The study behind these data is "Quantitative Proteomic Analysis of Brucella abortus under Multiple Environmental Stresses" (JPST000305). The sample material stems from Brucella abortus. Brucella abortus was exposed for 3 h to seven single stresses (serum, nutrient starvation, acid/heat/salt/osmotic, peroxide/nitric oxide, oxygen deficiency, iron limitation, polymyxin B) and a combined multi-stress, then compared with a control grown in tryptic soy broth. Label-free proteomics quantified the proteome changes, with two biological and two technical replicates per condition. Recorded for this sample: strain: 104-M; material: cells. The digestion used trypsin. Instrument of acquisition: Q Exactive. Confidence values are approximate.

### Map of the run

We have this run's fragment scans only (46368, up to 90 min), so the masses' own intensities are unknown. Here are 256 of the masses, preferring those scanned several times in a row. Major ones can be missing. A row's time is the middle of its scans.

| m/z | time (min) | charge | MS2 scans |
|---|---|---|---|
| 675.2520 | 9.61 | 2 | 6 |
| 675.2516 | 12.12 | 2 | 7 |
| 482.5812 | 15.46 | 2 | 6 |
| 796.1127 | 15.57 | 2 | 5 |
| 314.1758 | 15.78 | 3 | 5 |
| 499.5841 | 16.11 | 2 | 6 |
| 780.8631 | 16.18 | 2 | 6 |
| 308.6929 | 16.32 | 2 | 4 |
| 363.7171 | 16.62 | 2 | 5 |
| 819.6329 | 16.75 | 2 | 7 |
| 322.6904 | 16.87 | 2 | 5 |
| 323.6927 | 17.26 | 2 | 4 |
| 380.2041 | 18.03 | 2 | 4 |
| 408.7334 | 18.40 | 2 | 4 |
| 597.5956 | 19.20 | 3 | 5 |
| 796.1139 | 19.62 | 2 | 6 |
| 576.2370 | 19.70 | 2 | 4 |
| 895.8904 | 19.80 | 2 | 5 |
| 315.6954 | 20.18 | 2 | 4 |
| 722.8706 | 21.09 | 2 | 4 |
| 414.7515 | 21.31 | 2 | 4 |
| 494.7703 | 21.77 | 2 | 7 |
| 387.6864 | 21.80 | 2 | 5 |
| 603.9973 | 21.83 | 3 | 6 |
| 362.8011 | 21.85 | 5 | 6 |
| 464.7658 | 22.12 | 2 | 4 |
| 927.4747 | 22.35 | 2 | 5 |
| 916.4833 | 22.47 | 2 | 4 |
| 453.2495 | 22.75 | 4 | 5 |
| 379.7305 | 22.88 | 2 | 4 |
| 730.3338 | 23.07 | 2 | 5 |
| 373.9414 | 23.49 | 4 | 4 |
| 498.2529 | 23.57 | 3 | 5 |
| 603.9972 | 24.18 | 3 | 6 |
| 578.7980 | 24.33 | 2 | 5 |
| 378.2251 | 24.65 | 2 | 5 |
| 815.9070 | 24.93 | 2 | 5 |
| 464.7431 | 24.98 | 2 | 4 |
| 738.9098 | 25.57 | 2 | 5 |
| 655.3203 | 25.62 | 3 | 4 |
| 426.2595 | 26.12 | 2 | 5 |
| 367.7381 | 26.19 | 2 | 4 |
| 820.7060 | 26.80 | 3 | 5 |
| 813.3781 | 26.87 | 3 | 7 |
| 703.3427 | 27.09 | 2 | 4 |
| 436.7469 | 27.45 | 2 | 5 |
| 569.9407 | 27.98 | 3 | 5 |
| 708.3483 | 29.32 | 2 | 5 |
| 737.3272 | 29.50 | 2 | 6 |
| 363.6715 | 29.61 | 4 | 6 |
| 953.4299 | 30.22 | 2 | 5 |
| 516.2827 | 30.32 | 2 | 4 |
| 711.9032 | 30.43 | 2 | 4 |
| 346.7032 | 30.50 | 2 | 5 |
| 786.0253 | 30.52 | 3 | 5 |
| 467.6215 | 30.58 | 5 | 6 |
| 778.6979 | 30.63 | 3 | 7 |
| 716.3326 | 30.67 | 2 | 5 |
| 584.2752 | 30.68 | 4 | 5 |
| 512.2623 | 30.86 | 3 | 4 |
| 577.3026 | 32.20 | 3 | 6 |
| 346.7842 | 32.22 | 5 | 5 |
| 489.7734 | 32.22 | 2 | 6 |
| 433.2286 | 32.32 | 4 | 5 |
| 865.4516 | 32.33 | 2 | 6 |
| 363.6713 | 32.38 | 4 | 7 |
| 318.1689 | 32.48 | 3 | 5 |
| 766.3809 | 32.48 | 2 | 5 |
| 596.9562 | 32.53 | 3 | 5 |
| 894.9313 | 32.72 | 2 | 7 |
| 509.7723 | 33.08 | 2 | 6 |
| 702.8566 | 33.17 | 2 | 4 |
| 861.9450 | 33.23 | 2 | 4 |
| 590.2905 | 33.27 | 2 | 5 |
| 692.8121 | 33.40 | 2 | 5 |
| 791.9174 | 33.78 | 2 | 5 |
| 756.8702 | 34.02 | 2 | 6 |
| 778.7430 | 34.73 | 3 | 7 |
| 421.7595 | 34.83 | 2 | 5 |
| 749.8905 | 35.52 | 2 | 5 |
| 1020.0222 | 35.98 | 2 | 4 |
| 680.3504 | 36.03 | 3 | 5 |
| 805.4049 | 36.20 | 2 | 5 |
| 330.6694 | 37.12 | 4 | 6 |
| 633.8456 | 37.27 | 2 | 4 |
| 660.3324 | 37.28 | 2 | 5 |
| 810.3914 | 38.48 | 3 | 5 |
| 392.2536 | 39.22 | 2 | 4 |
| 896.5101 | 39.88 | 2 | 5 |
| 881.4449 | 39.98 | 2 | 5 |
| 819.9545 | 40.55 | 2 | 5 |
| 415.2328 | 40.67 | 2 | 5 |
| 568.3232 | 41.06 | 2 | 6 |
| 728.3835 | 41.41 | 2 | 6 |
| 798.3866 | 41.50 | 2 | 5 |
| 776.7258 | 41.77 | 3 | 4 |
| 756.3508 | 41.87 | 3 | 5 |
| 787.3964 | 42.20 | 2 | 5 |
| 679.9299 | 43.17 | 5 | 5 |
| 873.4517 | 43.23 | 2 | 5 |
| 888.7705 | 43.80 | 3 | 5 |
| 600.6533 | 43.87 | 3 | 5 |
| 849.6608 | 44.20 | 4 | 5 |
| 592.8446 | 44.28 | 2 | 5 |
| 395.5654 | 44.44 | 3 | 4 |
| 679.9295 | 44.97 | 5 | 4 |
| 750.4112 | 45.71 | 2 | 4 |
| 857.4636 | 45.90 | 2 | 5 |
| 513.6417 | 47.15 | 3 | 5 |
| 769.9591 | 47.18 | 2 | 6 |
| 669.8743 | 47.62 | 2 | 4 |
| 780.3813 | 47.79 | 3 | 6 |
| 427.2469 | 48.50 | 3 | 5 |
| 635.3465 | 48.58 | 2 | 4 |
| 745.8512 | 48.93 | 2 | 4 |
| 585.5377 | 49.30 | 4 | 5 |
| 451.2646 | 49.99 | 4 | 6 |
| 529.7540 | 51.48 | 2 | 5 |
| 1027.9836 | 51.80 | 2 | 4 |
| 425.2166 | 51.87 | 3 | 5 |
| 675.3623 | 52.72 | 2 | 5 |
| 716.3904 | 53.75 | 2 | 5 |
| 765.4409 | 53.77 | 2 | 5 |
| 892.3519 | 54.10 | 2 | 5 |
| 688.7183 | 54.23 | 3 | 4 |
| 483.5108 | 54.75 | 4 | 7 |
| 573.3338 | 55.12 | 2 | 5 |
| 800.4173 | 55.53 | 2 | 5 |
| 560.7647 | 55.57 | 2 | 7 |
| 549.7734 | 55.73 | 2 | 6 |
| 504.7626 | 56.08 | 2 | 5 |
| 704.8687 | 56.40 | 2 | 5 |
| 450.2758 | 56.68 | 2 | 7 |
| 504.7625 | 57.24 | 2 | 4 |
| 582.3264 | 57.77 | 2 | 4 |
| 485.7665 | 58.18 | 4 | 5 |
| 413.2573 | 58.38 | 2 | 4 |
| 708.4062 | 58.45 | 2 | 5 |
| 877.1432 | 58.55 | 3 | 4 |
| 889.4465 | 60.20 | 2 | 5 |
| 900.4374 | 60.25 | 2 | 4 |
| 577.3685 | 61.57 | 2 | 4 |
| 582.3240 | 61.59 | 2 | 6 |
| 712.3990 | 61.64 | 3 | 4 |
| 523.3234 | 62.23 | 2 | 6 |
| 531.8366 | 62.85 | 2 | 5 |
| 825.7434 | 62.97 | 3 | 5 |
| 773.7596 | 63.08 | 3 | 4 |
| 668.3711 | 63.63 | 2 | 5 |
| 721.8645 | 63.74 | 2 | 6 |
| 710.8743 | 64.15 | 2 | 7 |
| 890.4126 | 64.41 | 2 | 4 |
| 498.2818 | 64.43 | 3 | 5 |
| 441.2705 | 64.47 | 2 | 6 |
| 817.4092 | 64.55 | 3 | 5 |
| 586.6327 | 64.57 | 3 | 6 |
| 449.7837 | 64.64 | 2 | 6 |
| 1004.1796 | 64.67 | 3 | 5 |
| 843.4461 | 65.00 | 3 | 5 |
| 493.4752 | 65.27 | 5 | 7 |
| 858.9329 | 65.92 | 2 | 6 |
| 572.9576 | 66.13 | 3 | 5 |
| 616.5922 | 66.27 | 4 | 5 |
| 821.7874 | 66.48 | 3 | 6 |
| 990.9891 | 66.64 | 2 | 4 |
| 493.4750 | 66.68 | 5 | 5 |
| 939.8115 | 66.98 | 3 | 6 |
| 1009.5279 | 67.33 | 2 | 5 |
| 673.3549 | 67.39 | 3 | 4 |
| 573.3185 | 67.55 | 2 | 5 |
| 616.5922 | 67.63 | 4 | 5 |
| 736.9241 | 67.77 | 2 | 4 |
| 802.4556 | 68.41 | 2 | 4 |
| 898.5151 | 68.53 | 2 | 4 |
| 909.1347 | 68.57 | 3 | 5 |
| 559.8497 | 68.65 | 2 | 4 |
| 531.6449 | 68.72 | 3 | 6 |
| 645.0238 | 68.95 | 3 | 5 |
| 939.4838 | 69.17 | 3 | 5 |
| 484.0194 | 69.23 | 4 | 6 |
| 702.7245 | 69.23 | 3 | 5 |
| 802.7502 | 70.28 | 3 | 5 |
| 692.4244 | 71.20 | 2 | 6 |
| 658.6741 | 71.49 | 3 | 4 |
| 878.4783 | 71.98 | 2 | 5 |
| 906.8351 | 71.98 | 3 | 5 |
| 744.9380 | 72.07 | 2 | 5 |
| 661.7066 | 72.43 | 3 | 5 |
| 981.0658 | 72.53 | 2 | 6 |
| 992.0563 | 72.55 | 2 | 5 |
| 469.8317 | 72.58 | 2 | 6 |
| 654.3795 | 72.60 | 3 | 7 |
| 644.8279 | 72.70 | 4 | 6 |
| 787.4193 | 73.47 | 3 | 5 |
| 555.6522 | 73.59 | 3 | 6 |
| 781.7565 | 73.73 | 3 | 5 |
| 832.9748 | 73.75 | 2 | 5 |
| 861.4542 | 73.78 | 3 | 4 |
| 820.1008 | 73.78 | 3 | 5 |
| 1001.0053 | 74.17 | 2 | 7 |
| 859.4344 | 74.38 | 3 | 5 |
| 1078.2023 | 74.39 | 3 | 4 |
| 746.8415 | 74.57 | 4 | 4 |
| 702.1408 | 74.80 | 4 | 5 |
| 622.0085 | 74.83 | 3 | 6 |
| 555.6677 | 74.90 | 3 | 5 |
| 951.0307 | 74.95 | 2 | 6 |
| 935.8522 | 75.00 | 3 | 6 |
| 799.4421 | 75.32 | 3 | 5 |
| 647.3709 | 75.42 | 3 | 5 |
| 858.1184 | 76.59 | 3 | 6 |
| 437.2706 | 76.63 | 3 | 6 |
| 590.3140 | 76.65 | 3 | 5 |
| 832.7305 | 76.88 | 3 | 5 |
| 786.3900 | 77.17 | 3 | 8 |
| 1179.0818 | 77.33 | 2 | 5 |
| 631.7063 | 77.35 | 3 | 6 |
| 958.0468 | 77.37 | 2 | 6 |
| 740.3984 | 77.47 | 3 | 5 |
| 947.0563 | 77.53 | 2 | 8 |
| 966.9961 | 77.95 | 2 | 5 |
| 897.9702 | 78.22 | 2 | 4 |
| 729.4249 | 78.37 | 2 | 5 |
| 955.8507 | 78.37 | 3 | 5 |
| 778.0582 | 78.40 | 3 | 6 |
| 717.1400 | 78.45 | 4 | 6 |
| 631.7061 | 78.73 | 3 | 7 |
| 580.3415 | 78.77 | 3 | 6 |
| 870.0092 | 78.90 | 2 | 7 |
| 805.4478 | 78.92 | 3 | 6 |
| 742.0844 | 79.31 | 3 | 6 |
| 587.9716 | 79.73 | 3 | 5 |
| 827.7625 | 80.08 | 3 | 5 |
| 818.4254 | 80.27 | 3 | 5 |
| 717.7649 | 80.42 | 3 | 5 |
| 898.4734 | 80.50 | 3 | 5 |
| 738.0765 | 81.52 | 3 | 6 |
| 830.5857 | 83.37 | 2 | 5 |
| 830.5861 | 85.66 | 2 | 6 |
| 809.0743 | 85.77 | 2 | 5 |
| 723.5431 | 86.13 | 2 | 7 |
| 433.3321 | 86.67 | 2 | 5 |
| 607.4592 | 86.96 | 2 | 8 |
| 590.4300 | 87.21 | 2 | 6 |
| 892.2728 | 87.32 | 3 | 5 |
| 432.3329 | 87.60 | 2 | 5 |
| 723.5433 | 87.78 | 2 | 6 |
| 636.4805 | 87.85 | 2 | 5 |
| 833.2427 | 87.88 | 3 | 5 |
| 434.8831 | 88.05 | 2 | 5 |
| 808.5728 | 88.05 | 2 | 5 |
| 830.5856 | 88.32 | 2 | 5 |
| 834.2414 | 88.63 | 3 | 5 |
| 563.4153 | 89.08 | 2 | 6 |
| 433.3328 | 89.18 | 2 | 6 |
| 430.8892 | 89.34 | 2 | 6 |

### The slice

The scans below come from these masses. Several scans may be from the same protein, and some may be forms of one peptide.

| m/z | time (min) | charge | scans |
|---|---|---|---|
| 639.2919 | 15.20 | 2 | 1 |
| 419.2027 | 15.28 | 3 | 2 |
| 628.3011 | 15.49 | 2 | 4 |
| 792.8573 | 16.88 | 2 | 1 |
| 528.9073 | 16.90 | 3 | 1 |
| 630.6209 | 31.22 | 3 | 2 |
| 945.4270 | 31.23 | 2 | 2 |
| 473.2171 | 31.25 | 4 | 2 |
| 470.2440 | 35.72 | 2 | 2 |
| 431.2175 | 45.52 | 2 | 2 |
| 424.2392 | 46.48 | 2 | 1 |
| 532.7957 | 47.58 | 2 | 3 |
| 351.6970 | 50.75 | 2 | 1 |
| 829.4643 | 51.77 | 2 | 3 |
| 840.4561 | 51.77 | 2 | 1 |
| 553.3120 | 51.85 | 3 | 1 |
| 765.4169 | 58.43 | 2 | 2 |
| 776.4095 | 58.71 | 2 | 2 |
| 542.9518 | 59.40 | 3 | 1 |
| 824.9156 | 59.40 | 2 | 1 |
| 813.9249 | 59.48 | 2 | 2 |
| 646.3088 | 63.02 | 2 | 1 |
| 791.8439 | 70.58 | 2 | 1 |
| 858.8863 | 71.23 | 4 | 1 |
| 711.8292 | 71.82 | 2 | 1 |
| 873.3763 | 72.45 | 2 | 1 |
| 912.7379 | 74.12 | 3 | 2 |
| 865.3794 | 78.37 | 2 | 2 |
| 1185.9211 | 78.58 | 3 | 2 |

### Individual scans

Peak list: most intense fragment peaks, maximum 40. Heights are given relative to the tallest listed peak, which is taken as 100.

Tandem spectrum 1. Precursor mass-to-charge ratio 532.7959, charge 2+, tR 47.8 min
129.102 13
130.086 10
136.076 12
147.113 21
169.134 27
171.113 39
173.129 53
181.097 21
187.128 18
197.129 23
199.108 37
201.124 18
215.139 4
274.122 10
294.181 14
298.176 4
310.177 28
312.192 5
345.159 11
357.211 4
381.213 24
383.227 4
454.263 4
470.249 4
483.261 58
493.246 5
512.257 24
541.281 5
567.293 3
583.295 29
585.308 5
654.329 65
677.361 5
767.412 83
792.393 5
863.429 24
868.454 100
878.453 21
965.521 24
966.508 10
Peak annotations: y1 (147.113); y2 (310.177); y3 (381.213); y4 (512.257); y5 (583.295); y6 (654.329); y7 (767.412); y8 (868.454); y9 (965.521); y9(2+) (483.261); b2 (197.129); b3 (298.176); y1-18 (129.102); y1-17 (130.086); a2 (169.134); int PT-28 (171.113); int PT-18 (181.097); int PT (199.108); int TL (215.139); int AAM (274.122); int PTL-18 (294.181); int PTL (312.192); int AAMA (345.159); int TLAA (357.211); int PTLA (383.227); int PTLAA (454.263); int PTLAAM (585.308); imm. Y (136.076)
Best candidate: VPTLAAMAYK 0.99
Source protein: Citrate synthase (gltA, Q57CZ1)

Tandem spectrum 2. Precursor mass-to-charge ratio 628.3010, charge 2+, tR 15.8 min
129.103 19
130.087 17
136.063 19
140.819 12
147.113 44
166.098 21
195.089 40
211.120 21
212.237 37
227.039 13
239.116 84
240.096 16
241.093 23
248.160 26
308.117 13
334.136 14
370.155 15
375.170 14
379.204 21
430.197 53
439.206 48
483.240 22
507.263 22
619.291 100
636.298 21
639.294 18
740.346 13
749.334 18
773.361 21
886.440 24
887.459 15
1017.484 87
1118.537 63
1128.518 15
Peak annotations: y1 (147.113); y2 (248.160); y3 (379.204); y4 (507.263); y5 (636.298); y6 (773.361); y7 (886.440); y8 (1017.484); y9 (1118.537); b2 (239.116); b3 (370.155); b4 (483.240); b6 (749.334); b6(2+) (375.170); b7(2+) (439.206); y1-18 (129.103); y1-17 (130.087); b7-18(2+) (430.197); a2 (211.120); prec-18(2+) (619.291)
Best candidate: HTMLHEQMTK 0.99
Source protein: Citrate synthase (gltA, Q57CZ1)

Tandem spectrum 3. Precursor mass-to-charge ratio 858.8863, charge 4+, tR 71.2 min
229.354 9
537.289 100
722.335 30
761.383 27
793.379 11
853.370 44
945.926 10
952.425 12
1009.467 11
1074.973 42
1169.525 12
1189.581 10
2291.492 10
Peak annotations: y4 (537.289); y19(2+) (1074.973); b7 (722.335); b8 (853.370); b9 (952.425); b10 (1009.467)
Best candidate: DAHPMAVMVGC[Carbamidomethyl]LGAMSAFYHDSTDITDPHQR with an M+2 precursor 0.60
Source protein: Citrate synthase (gltA, Q57CZ1), if the peptide is right

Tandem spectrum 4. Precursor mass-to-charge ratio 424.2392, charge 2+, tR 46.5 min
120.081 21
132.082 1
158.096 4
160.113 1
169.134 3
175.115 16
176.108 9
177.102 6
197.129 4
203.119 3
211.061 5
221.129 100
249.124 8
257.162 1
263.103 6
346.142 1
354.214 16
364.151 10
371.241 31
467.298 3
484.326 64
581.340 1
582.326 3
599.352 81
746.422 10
Peak annotations: y3 (371.241); y4 (484.326); y5 (599.352); y6 (746.422); b2 (249.124); b3 (364.151); y2-17 (257.162); y3-17 (354.214); y4-17 (467.298); y5-18 (581.340); y5-17 (582.326); b3-18 (346.142); a2 (221.129); int PV-28 (169.134); int PV (197.129); int FD (263.103); imm. F (120.081)
Best candidate: TFDLPVR 0.99
Source protein: Citrate synthase (gltA, Q57CZ1)

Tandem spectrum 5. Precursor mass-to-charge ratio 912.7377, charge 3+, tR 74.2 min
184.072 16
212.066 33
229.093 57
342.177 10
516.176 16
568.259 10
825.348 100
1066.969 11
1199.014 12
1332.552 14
Peak annotations: y4 (568.259); y6 (825.348); y10 (1332.552); y17(2+) (1066.969); b2 (229.093); b3 (342.177); b2-17 (212.066); int PC[Carbamidomethyl]EE (516.176)
Best candidate: NNLDFASNFLHMC[Carbamidomethyl]FTVPC[Carbamidomethyl]EEYK 0.90
Source protein: Citrate synthase (gltA, Q57CZ1)

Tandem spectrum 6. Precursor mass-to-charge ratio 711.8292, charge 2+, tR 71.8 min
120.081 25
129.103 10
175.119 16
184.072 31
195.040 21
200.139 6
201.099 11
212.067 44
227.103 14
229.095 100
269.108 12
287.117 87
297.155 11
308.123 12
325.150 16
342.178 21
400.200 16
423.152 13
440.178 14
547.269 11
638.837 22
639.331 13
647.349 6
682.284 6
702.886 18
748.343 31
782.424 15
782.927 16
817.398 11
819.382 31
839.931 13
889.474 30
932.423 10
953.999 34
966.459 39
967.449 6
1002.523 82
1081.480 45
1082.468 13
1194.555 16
Peak annotations: y2 (287.117); y3 (400.200); y4 (547.269); y6 (748.343); y7 (819.382); y8 (966.459); y9 (1081.480); y10 (1194.555); b2 (229.095); b3 (342.178); y2-18 (269.108); b2-17 (212.067); b3-17 (325.150); b4-17 (440.178); a2 (201.099); imm. F (120.081)
Best candidate: NNLDFASNFLHM 0.99
Source protein: Citrate synthase (gltA, Q57CZ1)

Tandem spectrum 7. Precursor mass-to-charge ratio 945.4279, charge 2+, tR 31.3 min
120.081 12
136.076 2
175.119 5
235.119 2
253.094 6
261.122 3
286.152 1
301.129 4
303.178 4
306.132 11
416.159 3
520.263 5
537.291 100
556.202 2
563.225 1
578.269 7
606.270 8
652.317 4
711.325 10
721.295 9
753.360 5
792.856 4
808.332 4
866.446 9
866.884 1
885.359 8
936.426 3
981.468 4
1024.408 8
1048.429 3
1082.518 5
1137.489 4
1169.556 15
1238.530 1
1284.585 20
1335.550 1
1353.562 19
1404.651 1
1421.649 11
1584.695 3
Peak annotations: y1 (175.119); y2 (303.178); y4 (537.291); y5 (652.317); y6 (753.360); y7 (866.446); y8 (981.468); y9 (1082.518); y10 (1169.556); y11 (1284.585); y12 (1421.649); y12(2+) (711.325); y13 (1584.695); y13(2+) (792.856); b5 (606.270); b6 (721.295); b7 (808.332); b9 (1024.408); b10 (1137.489); b11 (1238.530); b12 (1353.562); y2-17 (286.152); y4-17 (520.263); b12-18 (1335.550); a5 (578.269); prec-18(2+) (936.426); int PH (235.119); int HD (253.094); int YH (301.129); int YHD (416.159); int FYHD (563.225); imm. F (120.081); imm. Y (136.076)
Best candidate: SAFYHDSTDITDPHQR 0.99
Source protein: Citrate synthase (gltA, Q57CZ1)

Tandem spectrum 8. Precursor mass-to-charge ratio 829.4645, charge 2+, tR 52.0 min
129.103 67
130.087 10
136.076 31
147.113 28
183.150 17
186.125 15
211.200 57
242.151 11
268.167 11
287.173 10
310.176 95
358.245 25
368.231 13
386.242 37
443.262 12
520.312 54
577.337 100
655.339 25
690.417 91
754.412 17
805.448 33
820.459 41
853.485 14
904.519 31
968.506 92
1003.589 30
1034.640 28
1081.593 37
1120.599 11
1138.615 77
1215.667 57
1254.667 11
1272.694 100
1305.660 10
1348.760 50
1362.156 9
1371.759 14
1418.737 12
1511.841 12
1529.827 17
Peak annotations: y1 (147.113); y2 (310.176); y4 (520.312); y5 (577.337); y6 (690.417); y7 (805.448); y8 (904.519); y9 (1003.589); y11 (1215.667); y12 (1272.694); y13 (1371.759); y15 (1529.827); b2 (186.125); b3 (287.173); b4 (386.242); b5 (443.262); b7 (655.339); b8 (754.412); b9 (853.485); b10 (968.506); b11 (1081.593); b12 (1138.615); b14 (1348.760); y1-18 (129.103); y1-17 (130.087); y12-18 (1254.667); b4-18 (368.231); b12-18 (1120.599); a4 (358.245); prec-18(2+) (820.459); int IGP (268.167); imm. Y (136.076)
Best candidate: KGTVGPDVVDIGPLYK 0.99
Source protein: Citrate synthase (gltA, Q57CZ1)

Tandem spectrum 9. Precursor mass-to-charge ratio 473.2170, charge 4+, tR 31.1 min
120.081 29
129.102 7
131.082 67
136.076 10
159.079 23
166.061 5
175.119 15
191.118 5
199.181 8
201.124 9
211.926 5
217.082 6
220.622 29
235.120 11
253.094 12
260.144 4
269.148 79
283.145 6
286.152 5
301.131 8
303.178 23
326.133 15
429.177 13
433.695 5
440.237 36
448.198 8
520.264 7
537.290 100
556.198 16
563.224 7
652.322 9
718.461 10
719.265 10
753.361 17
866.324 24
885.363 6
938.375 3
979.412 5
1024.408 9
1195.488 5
Same neutral mass as scan 7, in a different charge state and at about the same time. The peaks in common include scan 7's b9, y1, y2, y4, y5 and y6.
Peak annotations: y1 (175.119); y2 (303.178); y3 (440.237); y3(2+) (220.622); y4 (537.290); y4(2+) (269.148); y5 (652.322); y6 (753.361); b2 (159.079); b9 (1024.408); y2-17 (286.152); y4-17 (520.264); a2 (131.082); int TD (217.082); int PH (235.120); int HD (253.094); int YH (301.131); int FYH (448.198); int FYHD (563.224); imm. F (120.081); imm. Y (136.076)
Best candidate: SAFYHDSTDITDPHQR 0.99
Source protein: Citrate synthase (gltA, Q57CZ1)

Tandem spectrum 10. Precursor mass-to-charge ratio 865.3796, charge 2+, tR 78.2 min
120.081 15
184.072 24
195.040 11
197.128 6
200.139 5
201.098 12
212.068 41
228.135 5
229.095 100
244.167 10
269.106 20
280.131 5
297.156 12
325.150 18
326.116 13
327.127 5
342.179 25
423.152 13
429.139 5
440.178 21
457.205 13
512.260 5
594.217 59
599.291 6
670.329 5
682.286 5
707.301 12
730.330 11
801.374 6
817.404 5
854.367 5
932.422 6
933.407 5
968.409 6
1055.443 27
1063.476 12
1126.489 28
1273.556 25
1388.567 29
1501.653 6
Against scan 6, the neutral mass is about 307.10 Da heavier. Shared peaks include scan 6's b2 and b3. Shifted by that mass: that scan's y2 to 594.217 (y4 here), y3 to 707.301 (y5 here), y4 to 854.367 (y6 here), y6 to 1055.443 (y8 here), y7 to 1126.489 (y9 here).
Peak annotations: y2 (326.116); y4 (594.217); y5 (707.301); y6 (854.367); y7 (968.409); y8 (1055.443); y9 (1126.489); y10 (1273.556); y11 (1388.567); y12 (1501.653); b2 (229.095); b3 (342.179); b4 (457.205); b2-17 (212.068); b3-17 (325.150); b4-17 (440.178); a2 (201.098); int NL-28 (200.139); int NL (228.135); int HM (269.106); int HMC[Carbamidomethyl] (429.139); int NFLH (512.260); imm. F (120.081)
Best candidate: NNLDFASNFLHMC[Carbamidomethyl]F 0.99
Source protein: Citrate synthase (gltA, Q57CZ1)

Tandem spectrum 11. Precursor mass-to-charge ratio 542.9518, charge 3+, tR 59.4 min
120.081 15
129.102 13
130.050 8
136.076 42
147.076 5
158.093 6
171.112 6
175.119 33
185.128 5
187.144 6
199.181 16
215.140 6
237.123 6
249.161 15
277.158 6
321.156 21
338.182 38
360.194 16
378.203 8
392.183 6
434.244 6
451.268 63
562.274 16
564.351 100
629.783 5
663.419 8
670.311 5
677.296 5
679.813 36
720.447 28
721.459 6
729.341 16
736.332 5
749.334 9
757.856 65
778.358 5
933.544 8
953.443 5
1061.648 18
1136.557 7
Peak annotations: y1 (175.119); y2 (338.182); y3 (451.268); y4 (564.351); y5 (663.419); y6 (720.447); y10 (1136.557); b2 (215.140); b3 (378.203); b7 (778.358); y1-17 (158.093); y2-17 (321.156); y3-17 (434.244); b3-18 (360.194); a2 (187.144); int YID (392.183); imm. Y (136.076)
Best candidate: ITYIDGDEGVLLYR 0.99
Source protein: Citrate synthase (gltA, Q57CZ1)

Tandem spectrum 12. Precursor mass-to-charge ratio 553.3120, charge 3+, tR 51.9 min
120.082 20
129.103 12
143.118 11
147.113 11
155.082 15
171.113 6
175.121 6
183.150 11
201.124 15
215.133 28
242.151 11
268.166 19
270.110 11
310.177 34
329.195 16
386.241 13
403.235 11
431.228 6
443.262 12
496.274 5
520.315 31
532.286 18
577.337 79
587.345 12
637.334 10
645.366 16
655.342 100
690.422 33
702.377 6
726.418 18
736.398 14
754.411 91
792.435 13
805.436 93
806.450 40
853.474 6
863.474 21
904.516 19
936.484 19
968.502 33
Same neutral mass as scan 8, at another charge and at about the same time. Shared peaks include that scan's b9, b10, y1, y2, y4, y5, y6 and y8.
Peak annotations: y1 (147.113); y2 (310.177); y4 (520.315); y5 (577.337); y6 (690.422); y8 (904.516); b4 (386.241); b5 (443.262); b7 (655.342); b8 (754.411); b9 (853.474); b10 (968.502); y1-18 (129.103); b7-18 (637.334); b8-18 (736.398); a8 (726.418); int IG-28 (143.118); int GP (155.082); int IG (171.113); int TV (201.124); int IGP (268.166); int GPD (270.110); int GPLY (431.228)
Best candidate: KGTVGPDVVDIGPLYK 0.99
Source protein: Citrate synthase (gltA, Q57CZ1)
Probable co-eluting peptide: ELAFLNSGVR, charge 2, m/z 553.31; its peaks: y1 (175.121); y5 (532.286); y6 (645.366); y7 (792.435); y8 (863.474)

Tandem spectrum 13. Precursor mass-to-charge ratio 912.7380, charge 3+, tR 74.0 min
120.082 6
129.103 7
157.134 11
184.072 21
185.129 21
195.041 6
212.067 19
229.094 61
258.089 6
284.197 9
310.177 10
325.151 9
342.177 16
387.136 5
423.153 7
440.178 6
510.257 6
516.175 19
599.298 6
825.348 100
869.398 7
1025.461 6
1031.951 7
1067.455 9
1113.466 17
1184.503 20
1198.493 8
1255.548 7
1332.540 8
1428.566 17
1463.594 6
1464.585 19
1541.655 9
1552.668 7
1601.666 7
Same precursor as scan 5 and at about the same time. Shared peaks include scan 5's b2, b3 and y6.
Peak annotations: y2 (310.177); y6 (825.348); y8 (1025.461); y11 (1463.594); b2 (229.094); b3 (342.177); y1-18 (129.103); b2-17 (212.067); b3-17 (325.151); b4-17 (440.178); int PC[Carbamidomethyl] (258.089); int PC[Carbamidomethyl]E (387.136); int PC[Carbamidomethyl]EE (516.175); imm. F (120.082)
Best candidate: NNLDFASNFLHMC[Carbamidomethyl]FTVPC[Carbamidomethyl]EEYK 0.90
Source protein: Citrate synthase (gltA, Q57CZ1)

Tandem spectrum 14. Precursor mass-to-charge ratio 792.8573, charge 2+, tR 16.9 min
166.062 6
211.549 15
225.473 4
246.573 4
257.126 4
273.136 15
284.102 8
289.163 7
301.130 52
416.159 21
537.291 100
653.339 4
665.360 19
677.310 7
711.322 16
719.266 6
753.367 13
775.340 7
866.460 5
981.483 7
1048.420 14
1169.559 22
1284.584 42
Compared with scan 9, this peptide measures about 305.14 Da lighter. Recurring here: scan 9's y4 and y6. Moved by the same mass: that scan's b9 to 719.266 (b6 here).
Peak annotations: y4 (537.291); y6 (753.367); y8 (981.483); y10 (1169.559); y11 (1284.584); y12(2+) (711.322); b2 (301.130); b3 (416.159); b6 (719.266); b9 (1048.420); a2 (273.136)
Best candidate: YHDSTDITDPHQR 0.99
Source protein: Citrate synthase (gltA, Q57CZ1)

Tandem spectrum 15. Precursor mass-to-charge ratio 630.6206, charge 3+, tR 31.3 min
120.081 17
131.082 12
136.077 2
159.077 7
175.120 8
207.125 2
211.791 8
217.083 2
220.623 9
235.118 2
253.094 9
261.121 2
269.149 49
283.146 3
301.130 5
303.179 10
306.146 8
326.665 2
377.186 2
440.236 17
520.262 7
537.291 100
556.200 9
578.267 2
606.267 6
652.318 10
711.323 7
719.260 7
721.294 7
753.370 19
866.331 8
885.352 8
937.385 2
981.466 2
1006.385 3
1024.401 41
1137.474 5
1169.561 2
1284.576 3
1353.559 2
The same neutral mass as scan 9, in a different charge state and at about the same time. Shared peaks include scan 9's y1, y2, y3, y3(2+), y4, y4(2+), y5 and y6.
Peak annotations: y1 (175.120); y2 (303.179); y3 (440.236); y3(2+) (220.623); y4 (537.291); y4(2+) (269.149); y5 (652.318); y5(2+) (326.665); y6 (753.370); y6(2+) (377.186); y8 (981.466); y10 (1169.561); y11 (1284.576); y12(2+) (711.323); b2 (159.077); b3 (306.146); b5 (606.267); b6 (721.294); b9 (1024.401); b10 (1137.474); b12 (1353.559); y4-17 (520.262); b9-18 (1006.385); a2 (131.082); int PH-28 (207.125); int TD (217.083); int PH (235.118); int HD (253.094); int YH (301.130); imm. F (120.081); imm. Y (136.077)
Best candidate: SAFYHDSTDITDPHQR 0.99
Source protein: Citrate synthase (gltA, Q57CZ1)

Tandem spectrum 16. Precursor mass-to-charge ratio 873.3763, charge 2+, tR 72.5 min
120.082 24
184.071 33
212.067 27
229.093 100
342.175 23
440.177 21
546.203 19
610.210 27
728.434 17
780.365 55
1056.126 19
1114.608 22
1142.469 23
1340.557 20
Compared with scan 10, this peptide measures about 15.99 Da heavier. The peaks in common include scan 10's b2 and b3. Shifted by that mass: that scan's y4 to 610.210, y9 to 1142.469.
Peak annotations: y4 (610.210); y9 (1142.469); b2 (229.093); b3 (342.175); b2-17 (212.067); b4-17 (440.177); imm. F (120.082)
Best candidate: NNLDFASNFLHM[Oxidation]C[Carbamidomethyl]F 0.85
Source protein: Citrate synthase (gltA, Q57CZ1)

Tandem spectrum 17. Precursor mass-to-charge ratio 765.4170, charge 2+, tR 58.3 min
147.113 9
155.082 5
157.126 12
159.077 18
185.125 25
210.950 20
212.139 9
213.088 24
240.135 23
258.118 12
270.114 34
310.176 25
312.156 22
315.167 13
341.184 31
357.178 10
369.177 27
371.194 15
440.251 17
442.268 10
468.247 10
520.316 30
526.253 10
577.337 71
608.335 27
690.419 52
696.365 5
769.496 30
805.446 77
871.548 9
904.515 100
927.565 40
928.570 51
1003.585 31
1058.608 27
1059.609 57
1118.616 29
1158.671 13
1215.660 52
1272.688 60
Compared with scan 12, this peptide measures about 128.09 Da lighter. The peaks in common include that scan's y1, y2, y4, y5, y6 and y8. Moved by the same mass: that scan's b5 to 315.167 (b4 here).
Peak annotations: y1 (147.113); y2 (310.176); y4 (520.316); y5 (577.337); y6 (690.419); y7 (805.446); y8 (904.515); y9 (1003.585); y10 (1118.616); y11 (1215.660); y11(2+) (608.335); y12 (1272.688); b2 (159.077); b4 (315.167); b3-18 (240.135); int GP (155.082); int PD (213.088); int PDV (312.156); int VGPD (369.177); int PDVVD (526.253)
Best candidate: GTVGPDVVDIGPLYK 0.99
Source protein: Citrate synthase (gltA, Q57CZ1)
Probable co-eluting peptide: LAADVMGTPTLIVAR, charge 2, m/z 764.44; its peaks: b4 (371.194); y7 (769.496); y9 (927.565); y10 (1058.608)

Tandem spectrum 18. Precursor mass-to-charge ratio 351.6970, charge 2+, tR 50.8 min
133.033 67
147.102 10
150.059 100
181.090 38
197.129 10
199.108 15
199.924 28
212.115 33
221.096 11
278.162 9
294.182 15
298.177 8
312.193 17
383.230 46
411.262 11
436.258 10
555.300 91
Against scan 1, this peptide measures about 362.20 Da lighter. The peaks in common include scan 1's b2 and b3. Shifted by that mass: that scan's y4 to 150.059 (y1 here), y5 to 221.096 (y2 here).
Peak annotations: y1 (150.059); y2 (221.096); b2 (197.129); b3 (298.177); b4 (411.262); int PTL-18 (294.182); int PTL (312.193); int PTLA (383.230)
Best candidate: VPTLAAM 0.99
Source protein: Citrate synthase (gltA, Q57CZ1)

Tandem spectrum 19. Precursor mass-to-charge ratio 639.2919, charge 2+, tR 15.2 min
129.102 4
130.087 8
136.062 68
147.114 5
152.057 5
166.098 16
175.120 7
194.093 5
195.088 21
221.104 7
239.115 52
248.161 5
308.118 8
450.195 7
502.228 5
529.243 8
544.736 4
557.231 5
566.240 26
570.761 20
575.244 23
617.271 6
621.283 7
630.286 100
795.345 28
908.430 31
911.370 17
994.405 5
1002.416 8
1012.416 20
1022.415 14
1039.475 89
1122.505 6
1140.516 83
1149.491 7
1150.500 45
Against scan 2, the neutral mass is about 21.98 Da heavier. Recurring here: scan 2's b2, y1 and y2. Moved by the same mass, divided by the ion's charge: scan 2's b7(2+) to 450.195, y6 to 795.345, y7 to 908.430, y8 to 1039.475, y9 to 1140.516.
Peak annotations: y1 (147.114); y2 (248.161); y6 (795.345); y7 (908.430); y8 (1039.475); y9 (1140.516); y9(2+) (570.761); b2 (239.115); b7(2+) (450.195); b9(2+) (566.240); y1-18 (129.102); y1-17 (130.087); y9-18 (1122.505); b2-18 (221.104); b8-18 (1012.416); b9-18(2+) (557.231); prec-18(2+) (630.286)
Best candidate: HTMLHEQMTK and a sodium ion in place of a proton (+21.982 Da), position not fixed by the fragments 0.90
Source protein: Citrate synthase (gltA, Q57CZ1)

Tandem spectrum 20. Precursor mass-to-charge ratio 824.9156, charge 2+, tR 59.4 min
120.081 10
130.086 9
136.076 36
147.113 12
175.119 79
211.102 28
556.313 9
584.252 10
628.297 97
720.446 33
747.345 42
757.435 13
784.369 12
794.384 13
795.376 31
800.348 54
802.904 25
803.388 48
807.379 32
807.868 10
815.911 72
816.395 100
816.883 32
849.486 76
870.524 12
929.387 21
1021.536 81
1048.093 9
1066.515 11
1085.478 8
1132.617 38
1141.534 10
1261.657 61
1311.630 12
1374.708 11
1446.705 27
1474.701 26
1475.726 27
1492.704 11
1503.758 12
Peak annotations: y1 (175.119); y6 (720.446); y7 (849.486); y9 (1021.536); b5 (628.297); b7 (800.348); b8 (929.387); b10 (1085.478); b12 (1311.630); b13 (1474.701); prec-18(2+) (815.911); prec-17(2+) (816.395); imm. Y (136.076)
Best candidate: ITYIDGDEGVLLYR + a sodium ion in place of a proton (+21.982 Da) (site open) 0.40
Source protein: Citrate synthase (gltA, Q57CZ1), if the peptide is right

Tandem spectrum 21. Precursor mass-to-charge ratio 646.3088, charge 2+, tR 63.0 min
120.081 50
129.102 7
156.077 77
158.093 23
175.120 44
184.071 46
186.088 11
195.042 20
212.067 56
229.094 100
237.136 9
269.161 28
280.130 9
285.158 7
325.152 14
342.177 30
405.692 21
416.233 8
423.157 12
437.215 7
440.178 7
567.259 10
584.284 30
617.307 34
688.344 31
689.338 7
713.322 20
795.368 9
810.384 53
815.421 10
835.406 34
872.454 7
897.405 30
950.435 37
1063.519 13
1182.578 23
Compared with scan 6, the neutral mass is about 131.04 Da lighter. Shared peaks include scan 6's b2 and b3. Moved by the same mass: that scan's y2 to 156.077 (y1 here), y3 to 269.161 (y2 here), y4 to 416.233 (y3 here), y6 to 617.307 (y5 here), y7 to 688.344 (y6 here).
Peak annotations: y1 (156.077); y2 (269.161); y3 (416.233); y5 (617.307); y6 (688.344); y7 (835.406); y8 (950.435); y9 (1063.519); b2 (229.094); b3 (342.177); b2-17 (212.067); b3-17 (325.152); b4-17 (440.178); imm. F (120.081)
Best candidate: NNLDFASNFLH 0.99
Source protein: Citrate synthase (gltA, Q57CZ1)

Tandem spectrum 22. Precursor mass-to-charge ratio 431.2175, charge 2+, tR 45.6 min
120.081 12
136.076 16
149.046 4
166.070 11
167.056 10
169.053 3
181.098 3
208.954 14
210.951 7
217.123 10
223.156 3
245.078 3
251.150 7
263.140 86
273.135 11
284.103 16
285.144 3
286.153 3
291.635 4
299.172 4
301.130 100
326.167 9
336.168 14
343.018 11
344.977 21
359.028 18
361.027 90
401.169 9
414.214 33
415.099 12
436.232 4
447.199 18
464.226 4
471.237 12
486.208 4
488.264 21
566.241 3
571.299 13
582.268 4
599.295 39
Peak annotations: y2 (263.140); b2 (301.130); b3 (414.214); b4 (471.237); b5 (599.295); b5-17 (582.268); b5-17(2+) (291.635); a2 (273.135); a5 (571.299); int HI-28 (223.156); int HI (251.150); int IGQ (299.172); int HIGQ (436.232); imm. F (120.081); imm. Y (136.076)
Best candidate: YHIGQPF 0.85
Source protein: Citrate synthase (gltA, Q57CZ1)

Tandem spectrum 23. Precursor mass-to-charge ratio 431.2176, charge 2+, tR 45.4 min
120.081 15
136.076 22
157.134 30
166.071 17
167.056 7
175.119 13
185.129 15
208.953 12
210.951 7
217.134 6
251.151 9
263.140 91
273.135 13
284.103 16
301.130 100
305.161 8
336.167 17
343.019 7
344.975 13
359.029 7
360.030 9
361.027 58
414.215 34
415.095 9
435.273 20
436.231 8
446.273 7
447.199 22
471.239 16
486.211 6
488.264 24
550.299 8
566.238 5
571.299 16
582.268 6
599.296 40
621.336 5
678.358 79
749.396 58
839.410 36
The same precursor as scan 22 and at about the same time. Recurring here: scan 22's b2, b3, b4, b5 and y2.
Peak annotations: y2 (263.140); b2 (301.130); b3 (414.215); b4 (471.239); b5 (599.296); b5-17 (582.268); a2 (273.135); a5 (571.299); int HIGQ (436.231); imm. F (120.081); imm. Y (136.076)
Best candidate: YHIGQPF 0.90
Source protein: Citrate synthase (gltA, Q57CZ1)

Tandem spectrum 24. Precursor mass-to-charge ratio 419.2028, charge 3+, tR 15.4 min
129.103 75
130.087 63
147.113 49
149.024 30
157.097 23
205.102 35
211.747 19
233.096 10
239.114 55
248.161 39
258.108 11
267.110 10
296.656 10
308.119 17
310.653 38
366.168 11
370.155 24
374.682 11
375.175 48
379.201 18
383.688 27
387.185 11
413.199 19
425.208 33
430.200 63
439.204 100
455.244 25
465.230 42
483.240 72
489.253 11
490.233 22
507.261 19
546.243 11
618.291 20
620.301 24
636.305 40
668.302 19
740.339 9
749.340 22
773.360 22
Same neutral mass as scan 2, in a different charge state and at about the same time. Shared peaks include that scan's b6(2+), b7(2+), y1, y2, y3, y4, y5 and y6.
Peak annotations: y1 (147.113); y2 (248.161); y3 (379.201); y4 (507.261); y5 (636.305); y6 (773.360); y6(2+) (387.185); b2 (239.114); b3 (370.155); b4 (483.240); b5 (620.301); b5(2+) (310.653); b6 (749.340); b6(2+) (375.175); b7(2+) (439.204); y1-18 (129.103); y1-17 (130.087); y4-18 (489.253); y4-17 (490.233); y5-18 (618.291); b4-18 (465.230); b6-18(2+) (366.168); b7-18(2+) (430.200); b9-18(2+) (546.243); a4 (455.244); prec-18(3+) (413.199); int TM-28 (205.102); int TM (233.096); int EQ (258.108); int HE (267.110)
Best candidate: HTMLHEQMTK 0.99
Source protein: Citrate synthase (gltA, Q57CZ1)

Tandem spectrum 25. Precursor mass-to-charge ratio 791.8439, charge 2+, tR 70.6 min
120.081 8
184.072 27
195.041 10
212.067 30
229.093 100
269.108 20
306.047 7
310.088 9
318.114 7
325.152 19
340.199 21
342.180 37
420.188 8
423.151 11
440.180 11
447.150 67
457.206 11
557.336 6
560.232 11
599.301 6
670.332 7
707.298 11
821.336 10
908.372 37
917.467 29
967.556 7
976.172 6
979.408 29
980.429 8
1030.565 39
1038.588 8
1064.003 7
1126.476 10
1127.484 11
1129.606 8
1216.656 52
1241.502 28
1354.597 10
Compared with scan 10, the neutral mass is about 147.07 Da lighter. The peaks in common include scan 10's b2, b3 and b4. Moved by the same mass: scan 10's y4 to 447.150 (y3 here), y5 to 560.232 (y4 here), y6 to 707.298 (y5 here), y7 to 821.336 (y6 here), y8 to 908.372 (y7 here).
Peak annotations: y2 (310.088); y3 (447.150); y4 (560.232); y5 (707.298); y6 (821.336); y7 (908.372); y8 (979.408); y9 (1126.476); y10 (1241.502); y11 (1354.597); b2 (229.093); b3 (342.180); b4 (457.206); b2-17 (212.067); b3-17 (325.152); b4-17 (440.180); int HM (269.108); int FASN (420.188); imm. F (120.081); y9 isotope (1127.484)
Best candidate: NNLDFASNFLHMC[Carbamidomethyl] 0.99
Source protein: Citrate synthase (gltA, Q57CZ1)

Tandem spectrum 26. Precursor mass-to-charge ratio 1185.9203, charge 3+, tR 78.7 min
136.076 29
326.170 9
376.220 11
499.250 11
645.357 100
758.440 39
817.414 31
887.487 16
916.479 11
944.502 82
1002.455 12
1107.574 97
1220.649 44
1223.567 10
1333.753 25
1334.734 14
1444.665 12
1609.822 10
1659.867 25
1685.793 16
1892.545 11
Peak annotations: y3 (376.220); y6 (645.357); y7 (758.440); y8 (887.487); y9 (944.502); y10 (1107.574); y11 (1220.649); y12 (1333.753); b15 (1685.793); int PID (326.170); int PTATQ (499.250); imm. Y (136.076)
Best candidate: GYPIDQLAEHGDFLETC[Carbamidomethyl]YLLLYGELPTATQK 0.90
Source protein: Citrate synthase (gltA, Q57CZ1)

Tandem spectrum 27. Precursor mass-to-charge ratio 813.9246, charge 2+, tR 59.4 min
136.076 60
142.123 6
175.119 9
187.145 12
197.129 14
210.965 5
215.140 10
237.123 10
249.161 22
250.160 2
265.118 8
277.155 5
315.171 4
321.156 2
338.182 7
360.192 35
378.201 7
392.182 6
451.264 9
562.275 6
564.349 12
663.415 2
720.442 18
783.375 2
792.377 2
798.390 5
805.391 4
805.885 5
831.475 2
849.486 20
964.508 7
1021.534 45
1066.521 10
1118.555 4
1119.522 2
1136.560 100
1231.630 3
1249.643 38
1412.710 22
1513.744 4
Same neutral mass as scan 11, in a different charge state and at about the same time. The peaks in common include that scan's b3, y1, y2, y3, y4, y5, y6 and y10.
Peak annotations: y1 (175.119); y2 (338.182); y3 (451.264); y4 (564.349); y5 (663.415); y6 (720.442); y7 (849.486); y8 (964.508); y9 (1021.534); y10 (1136.560); y11 (1249.643); y12 (1412.710); y13 (1513.744); b2 (215.140); b3 (378.201); y2-17 (321.156); y7-18 (831.475); y10-18 (1118.555); y10-17 (1119.522); y11-18 (1231.630); b2-18 (197.129); b3-18 (360.192); a2 (187.145); int TY-28 (237.123); int YI-28 (249.161); int TY (265.118); int YI (277.155); int YID (392.182); imm. Y (136.076)
Best candidate: ITYIDGDEGVLLYR 0.99
Source protein: Citrate synthase (gltA, Q57CZ1)

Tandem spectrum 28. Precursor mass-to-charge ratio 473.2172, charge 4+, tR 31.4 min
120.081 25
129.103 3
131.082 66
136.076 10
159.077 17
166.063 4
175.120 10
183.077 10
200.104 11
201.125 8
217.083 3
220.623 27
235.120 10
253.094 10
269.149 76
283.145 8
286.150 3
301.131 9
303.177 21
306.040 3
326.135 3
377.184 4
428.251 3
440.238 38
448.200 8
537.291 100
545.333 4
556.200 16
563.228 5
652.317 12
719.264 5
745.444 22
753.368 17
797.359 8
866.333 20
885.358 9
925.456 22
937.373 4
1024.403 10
The same neutral mass as scan 15, in a different charge state and at about the same time. The peaks in common include that scan's y2, y3, y3(2+), y4, y4(2+), y5, y6 and y6(2+).
Peak annotations: y1 (175.120); y2 (303.177); y3 (440.238); y3(2+) (220.623); y4 (537.291); y4(2+) (269.149); y5 (652.317); y6 (753.368); y6(2+) (377.184); b2 (159.077); b9 (1024.403); y2-17 (286.150); a2 (131.082); int TD (217.083); int PH (235.120); int HD (253.094); int YH (301.131); int FYH (448.200); int FYHD (563.228); imm. F (120.081); imm. Y (136.076)
Best candidate: SAFYHDSTDITDPHQR 0.99
Source protein: Citrate synthase (gltA, Q57CZ1)

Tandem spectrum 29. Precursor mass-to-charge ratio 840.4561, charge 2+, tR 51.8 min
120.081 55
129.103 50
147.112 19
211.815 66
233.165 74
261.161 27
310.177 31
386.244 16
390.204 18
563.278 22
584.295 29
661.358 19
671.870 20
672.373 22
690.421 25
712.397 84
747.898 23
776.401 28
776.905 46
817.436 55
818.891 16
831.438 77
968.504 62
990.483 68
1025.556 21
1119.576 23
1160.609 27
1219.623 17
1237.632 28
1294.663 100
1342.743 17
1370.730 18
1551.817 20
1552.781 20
Compared with scan 8, the neutral mass is about 21.98 Da heavier. The peaks in common include scan 8's b4, y1, y2 and y6. Moved by the same mass: scan 8's b10 to 990.483, b12 to 1160.609, b14 to 1370.730, y9 to 1025.556, y11 to 1237.632.
Peak annotations: y1 (147.112); y2 (310.177); y6 (690.421); y9 (1025.556); y11 (1237.632); y12 (1294.663); y14(2+) (747.898); y15 (1551.817); y15(2+) (776.401); b4 (386.244); b10 (990.483); b12 (1160.609); b14 (1370.730); y1-18 (129.103); y11-18 (1219.623); a14 (1342.743); prec-18(2+) (831.438); y15(2+) isotope (776.905)
Best candidate: KGTVGPDVVDIGPLYK and a sodium ion in place of a proton (+21.982 Da), position not fixed by the fragments 0.90
Source protein: Citrate synthase (gltA, Q57CZ1)

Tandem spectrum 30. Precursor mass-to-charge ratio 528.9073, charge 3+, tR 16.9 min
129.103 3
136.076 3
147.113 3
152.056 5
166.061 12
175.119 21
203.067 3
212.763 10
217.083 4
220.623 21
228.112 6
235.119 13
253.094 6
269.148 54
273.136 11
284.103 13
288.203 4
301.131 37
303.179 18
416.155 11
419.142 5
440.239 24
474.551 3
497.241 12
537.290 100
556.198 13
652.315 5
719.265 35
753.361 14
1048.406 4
The same neutral mass as scan 14, at another charge and at about the same time. The peaks in common include that scan's b2, b3, b6, b9, y4 and y6.
Peak annotations: y1 (175.119); y2 (303.179); y3 (440.239); y3(2+) (220.623); y4 (537.290); y4(2+) (269.148); y5 (652.315); y6 (753.361); y12(3+) (474.551); b2 (301.131); b3 (416.155); b6 (719.265); b9 (1048.406); a2 (273.136); int DS (203.067); int TD (217.083); int PH (235.119); int HD (253.094); int DSTD (419.142); imm. Y (136.076)
Best candidate: YHDSTDITDPHQR 0.99
Source protein: Citrate synthase (gltA, Q57CZ1)

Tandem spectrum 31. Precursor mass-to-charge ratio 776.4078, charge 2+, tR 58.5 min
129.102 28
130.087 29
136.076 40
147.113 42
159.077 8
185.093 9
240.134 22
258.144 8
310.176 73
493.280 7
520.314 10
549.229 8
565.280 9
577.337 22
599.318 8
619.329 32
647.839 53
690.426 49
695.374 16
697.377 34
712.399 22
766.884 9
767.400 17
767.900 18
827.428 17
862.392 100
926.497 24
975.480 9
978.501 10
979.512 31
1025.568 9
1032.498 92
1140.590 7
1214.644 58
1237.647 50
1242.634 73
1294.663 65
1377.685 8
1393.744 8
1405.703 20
Against scan 17, the neutral mass is about 21.98 Da heavier. Recurring here: that scan's b2, y1, y2, y4, y5 and y6. Moved by the same mass: that scan's y7 to 827.428, y8 to 926.497, y9 to 1025.568, y10 to 1140.590, y11 to 1237.647.
Peak annotations: y1 (147.113); y2 (310.176); y4 (520.314); y5 (577.337); y6 (690.426); y7 (827.428); y8 (926.497); y9 (1025.568); y10 (1140.590); y11 (1237.647); y11(2+) (619.329); y12 (1294.663); y12(2+) (647.839); y13 (1393.744); y13(2+) (697.377); b2 (159.077); b3 (258.144); b9 (862.392); b10 (975.480); b11 (1032.498); b13 (1242.634); b14 (1405.703); y1-18 (129.102); y1-17 (130.087); b3-18 (240.134); a13 (1214.644); prec-18(2+) (767.400); prec-17(2+) (767.900); imm. Y (136.076)
Best candidate: GTVGPDVVDIGPLYK with a sodium ion in place of a proton (+21.982 Da) (unlocalised) 0.90
Source protein: Citrate synthase (gltA, Q57CZ1)

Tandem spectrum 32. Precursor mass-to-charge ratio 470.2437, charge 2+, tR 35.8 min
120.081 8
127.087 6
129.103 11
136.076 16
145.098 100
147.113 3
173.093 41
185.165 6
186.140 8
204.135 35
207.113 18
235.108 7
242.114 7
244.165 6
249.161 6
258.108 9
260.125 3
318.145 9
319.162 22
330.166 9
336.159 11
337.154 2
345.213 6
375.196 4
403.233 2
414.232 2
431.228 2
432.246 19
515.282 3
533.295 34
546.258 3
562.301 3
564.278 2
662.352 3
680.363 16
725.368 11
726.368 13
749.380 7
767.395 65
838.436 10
Peak annotations: y1 (147.113); y2 (204.135); y3 (319.162); y4 (432.246); y5 (533.295); y6 (680.363); y7 (767.395); y8 (838.436); b2 (173.093); b3 (260.125); y1-18 (129.103); y4-18 (414.232); y5-18 (515.282); y6-18 (662.352); y7-18 (749.380); y7-18(2+) (375.196); b3-18 (242.114); a2 (145.098); int SF-28 (207.113); int SF (235.108); int SFT-18 (318.145); int TLD (330.166); int SFT (336.159); imm. F (120.081)
Best candidate: TASFTLDGK 0.99
Source protein: Citrate synthase (gltA, Q57CZ1)

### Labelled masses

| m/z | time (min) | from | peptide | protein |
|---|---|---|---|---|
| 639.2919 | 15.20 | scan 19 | HTMLHEQMTK and a sodium ion in place of a proton (+21.982 Da), position not fixed by the fragments | gltA |
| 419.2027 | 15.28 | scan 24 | HTMLHEQMTK | gltA |
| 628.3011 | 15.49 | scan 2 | HTMLHEQMTK | gltA |
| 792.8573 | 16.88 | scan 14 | YHDSTDITDPHQR | gltA |
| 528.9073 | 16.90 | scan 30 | YHDSTDITDPHQR | gltA |
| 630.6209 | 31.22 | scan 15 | SAFYHDSTDITDPHQR | gltA |
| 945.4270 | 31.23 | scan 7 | SAFYHDSTDITDPHQR | gltA |
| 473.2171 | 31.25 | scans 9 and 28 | SAFYHDSTDITDPHQR | gltA |
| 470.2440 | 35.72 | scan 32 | TASFTLDGK | gltA |
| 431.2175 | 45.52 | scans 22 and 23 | YHIGQPF | gltA |
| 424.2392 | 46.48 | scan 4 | TFDLPVR | gltA |
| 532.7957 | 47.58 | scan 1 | VPTLAAMAYK | gltA |
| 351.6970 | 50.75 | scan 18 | VPTLAAM | gltA |
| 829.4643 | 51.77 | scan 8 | KGTVGPDVVDIGPLYK | gltA |
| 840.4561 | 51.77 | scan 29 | KGTVGPDVVDIGPLYK plus a sodium ion in place of a proton (+21.982 Da), site not determined | gltA |
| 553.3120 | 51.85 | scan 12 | KGTVGPDVVDIGPLYK | gltA |
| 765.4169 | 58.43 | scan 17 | GTVGPDVVDIGPLYK | gltA |
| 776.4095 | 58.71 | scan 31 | GTVGPDVVDIGPLYK plus a sodium ion in place of a proton (+21.982 Da), site not determined | gltA |
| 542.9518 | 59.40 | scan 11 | ITYIDGDEGVLLYR | gltA |
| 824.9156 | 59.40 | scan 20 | ITYIDGDEGVLLYR and a sodium ion in place of a proton (+21.982 Da), position not fixed by the fragments (only a guess) | gltA, if the peptide is right |
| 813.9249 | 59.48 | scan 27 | ITYIDGDEGVLLYR | gltA |
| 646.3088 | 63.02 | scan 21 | NNLDFASNFLH | gltA |
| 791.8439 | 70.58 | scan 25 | NNLDFASNFLHMC[Carbamidomethyl] | gltA |
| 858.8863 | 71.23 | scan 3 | DAHPMAVMVGC[Carbamidomethyl]LGAMSAFYHDSTDITDPHQR with an M+2 precursor (uncertain) | gltA, if the peptide is right |
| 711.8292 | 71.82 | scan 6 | NNLDFASNFLHM | gltA |
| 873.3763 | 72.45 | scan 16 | NNLDFASNFLHM[Oxidation]C[Carbamidomethyl]F | gltA |
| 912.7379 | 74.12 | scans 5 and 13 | NNLDFASNFLHMC[Carbamidomethyl]FTVPC[Carbamidomethyl]EEYK | gltA |
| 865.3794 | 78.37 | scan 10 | NNLDFASNFLHMC[Carbamidomethyl]F | gltA |
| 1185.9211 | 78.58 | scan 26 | GYPIDQLAEHGDFLETC[Carbamidomethyl]YLLLYGELPTATQK | gltA |

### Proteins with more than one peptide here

- Scans 1, 2, 4, 5, 6, 7, 8, 9, 10, 11, 12, 13, 14, 15, 16, 17, 18, 19, 21, 22, 23, 24, 25, 26, 27, 28, 29, 30, 31 and 32: 17 peptides of Citrate synthase (gltA, Q57CZ1). These scans cover residues 5-36, 57-101, 111-120, 143-158, 169-185 and 190-211 of its 430 residues. Scans 3 and 20 may belong here too.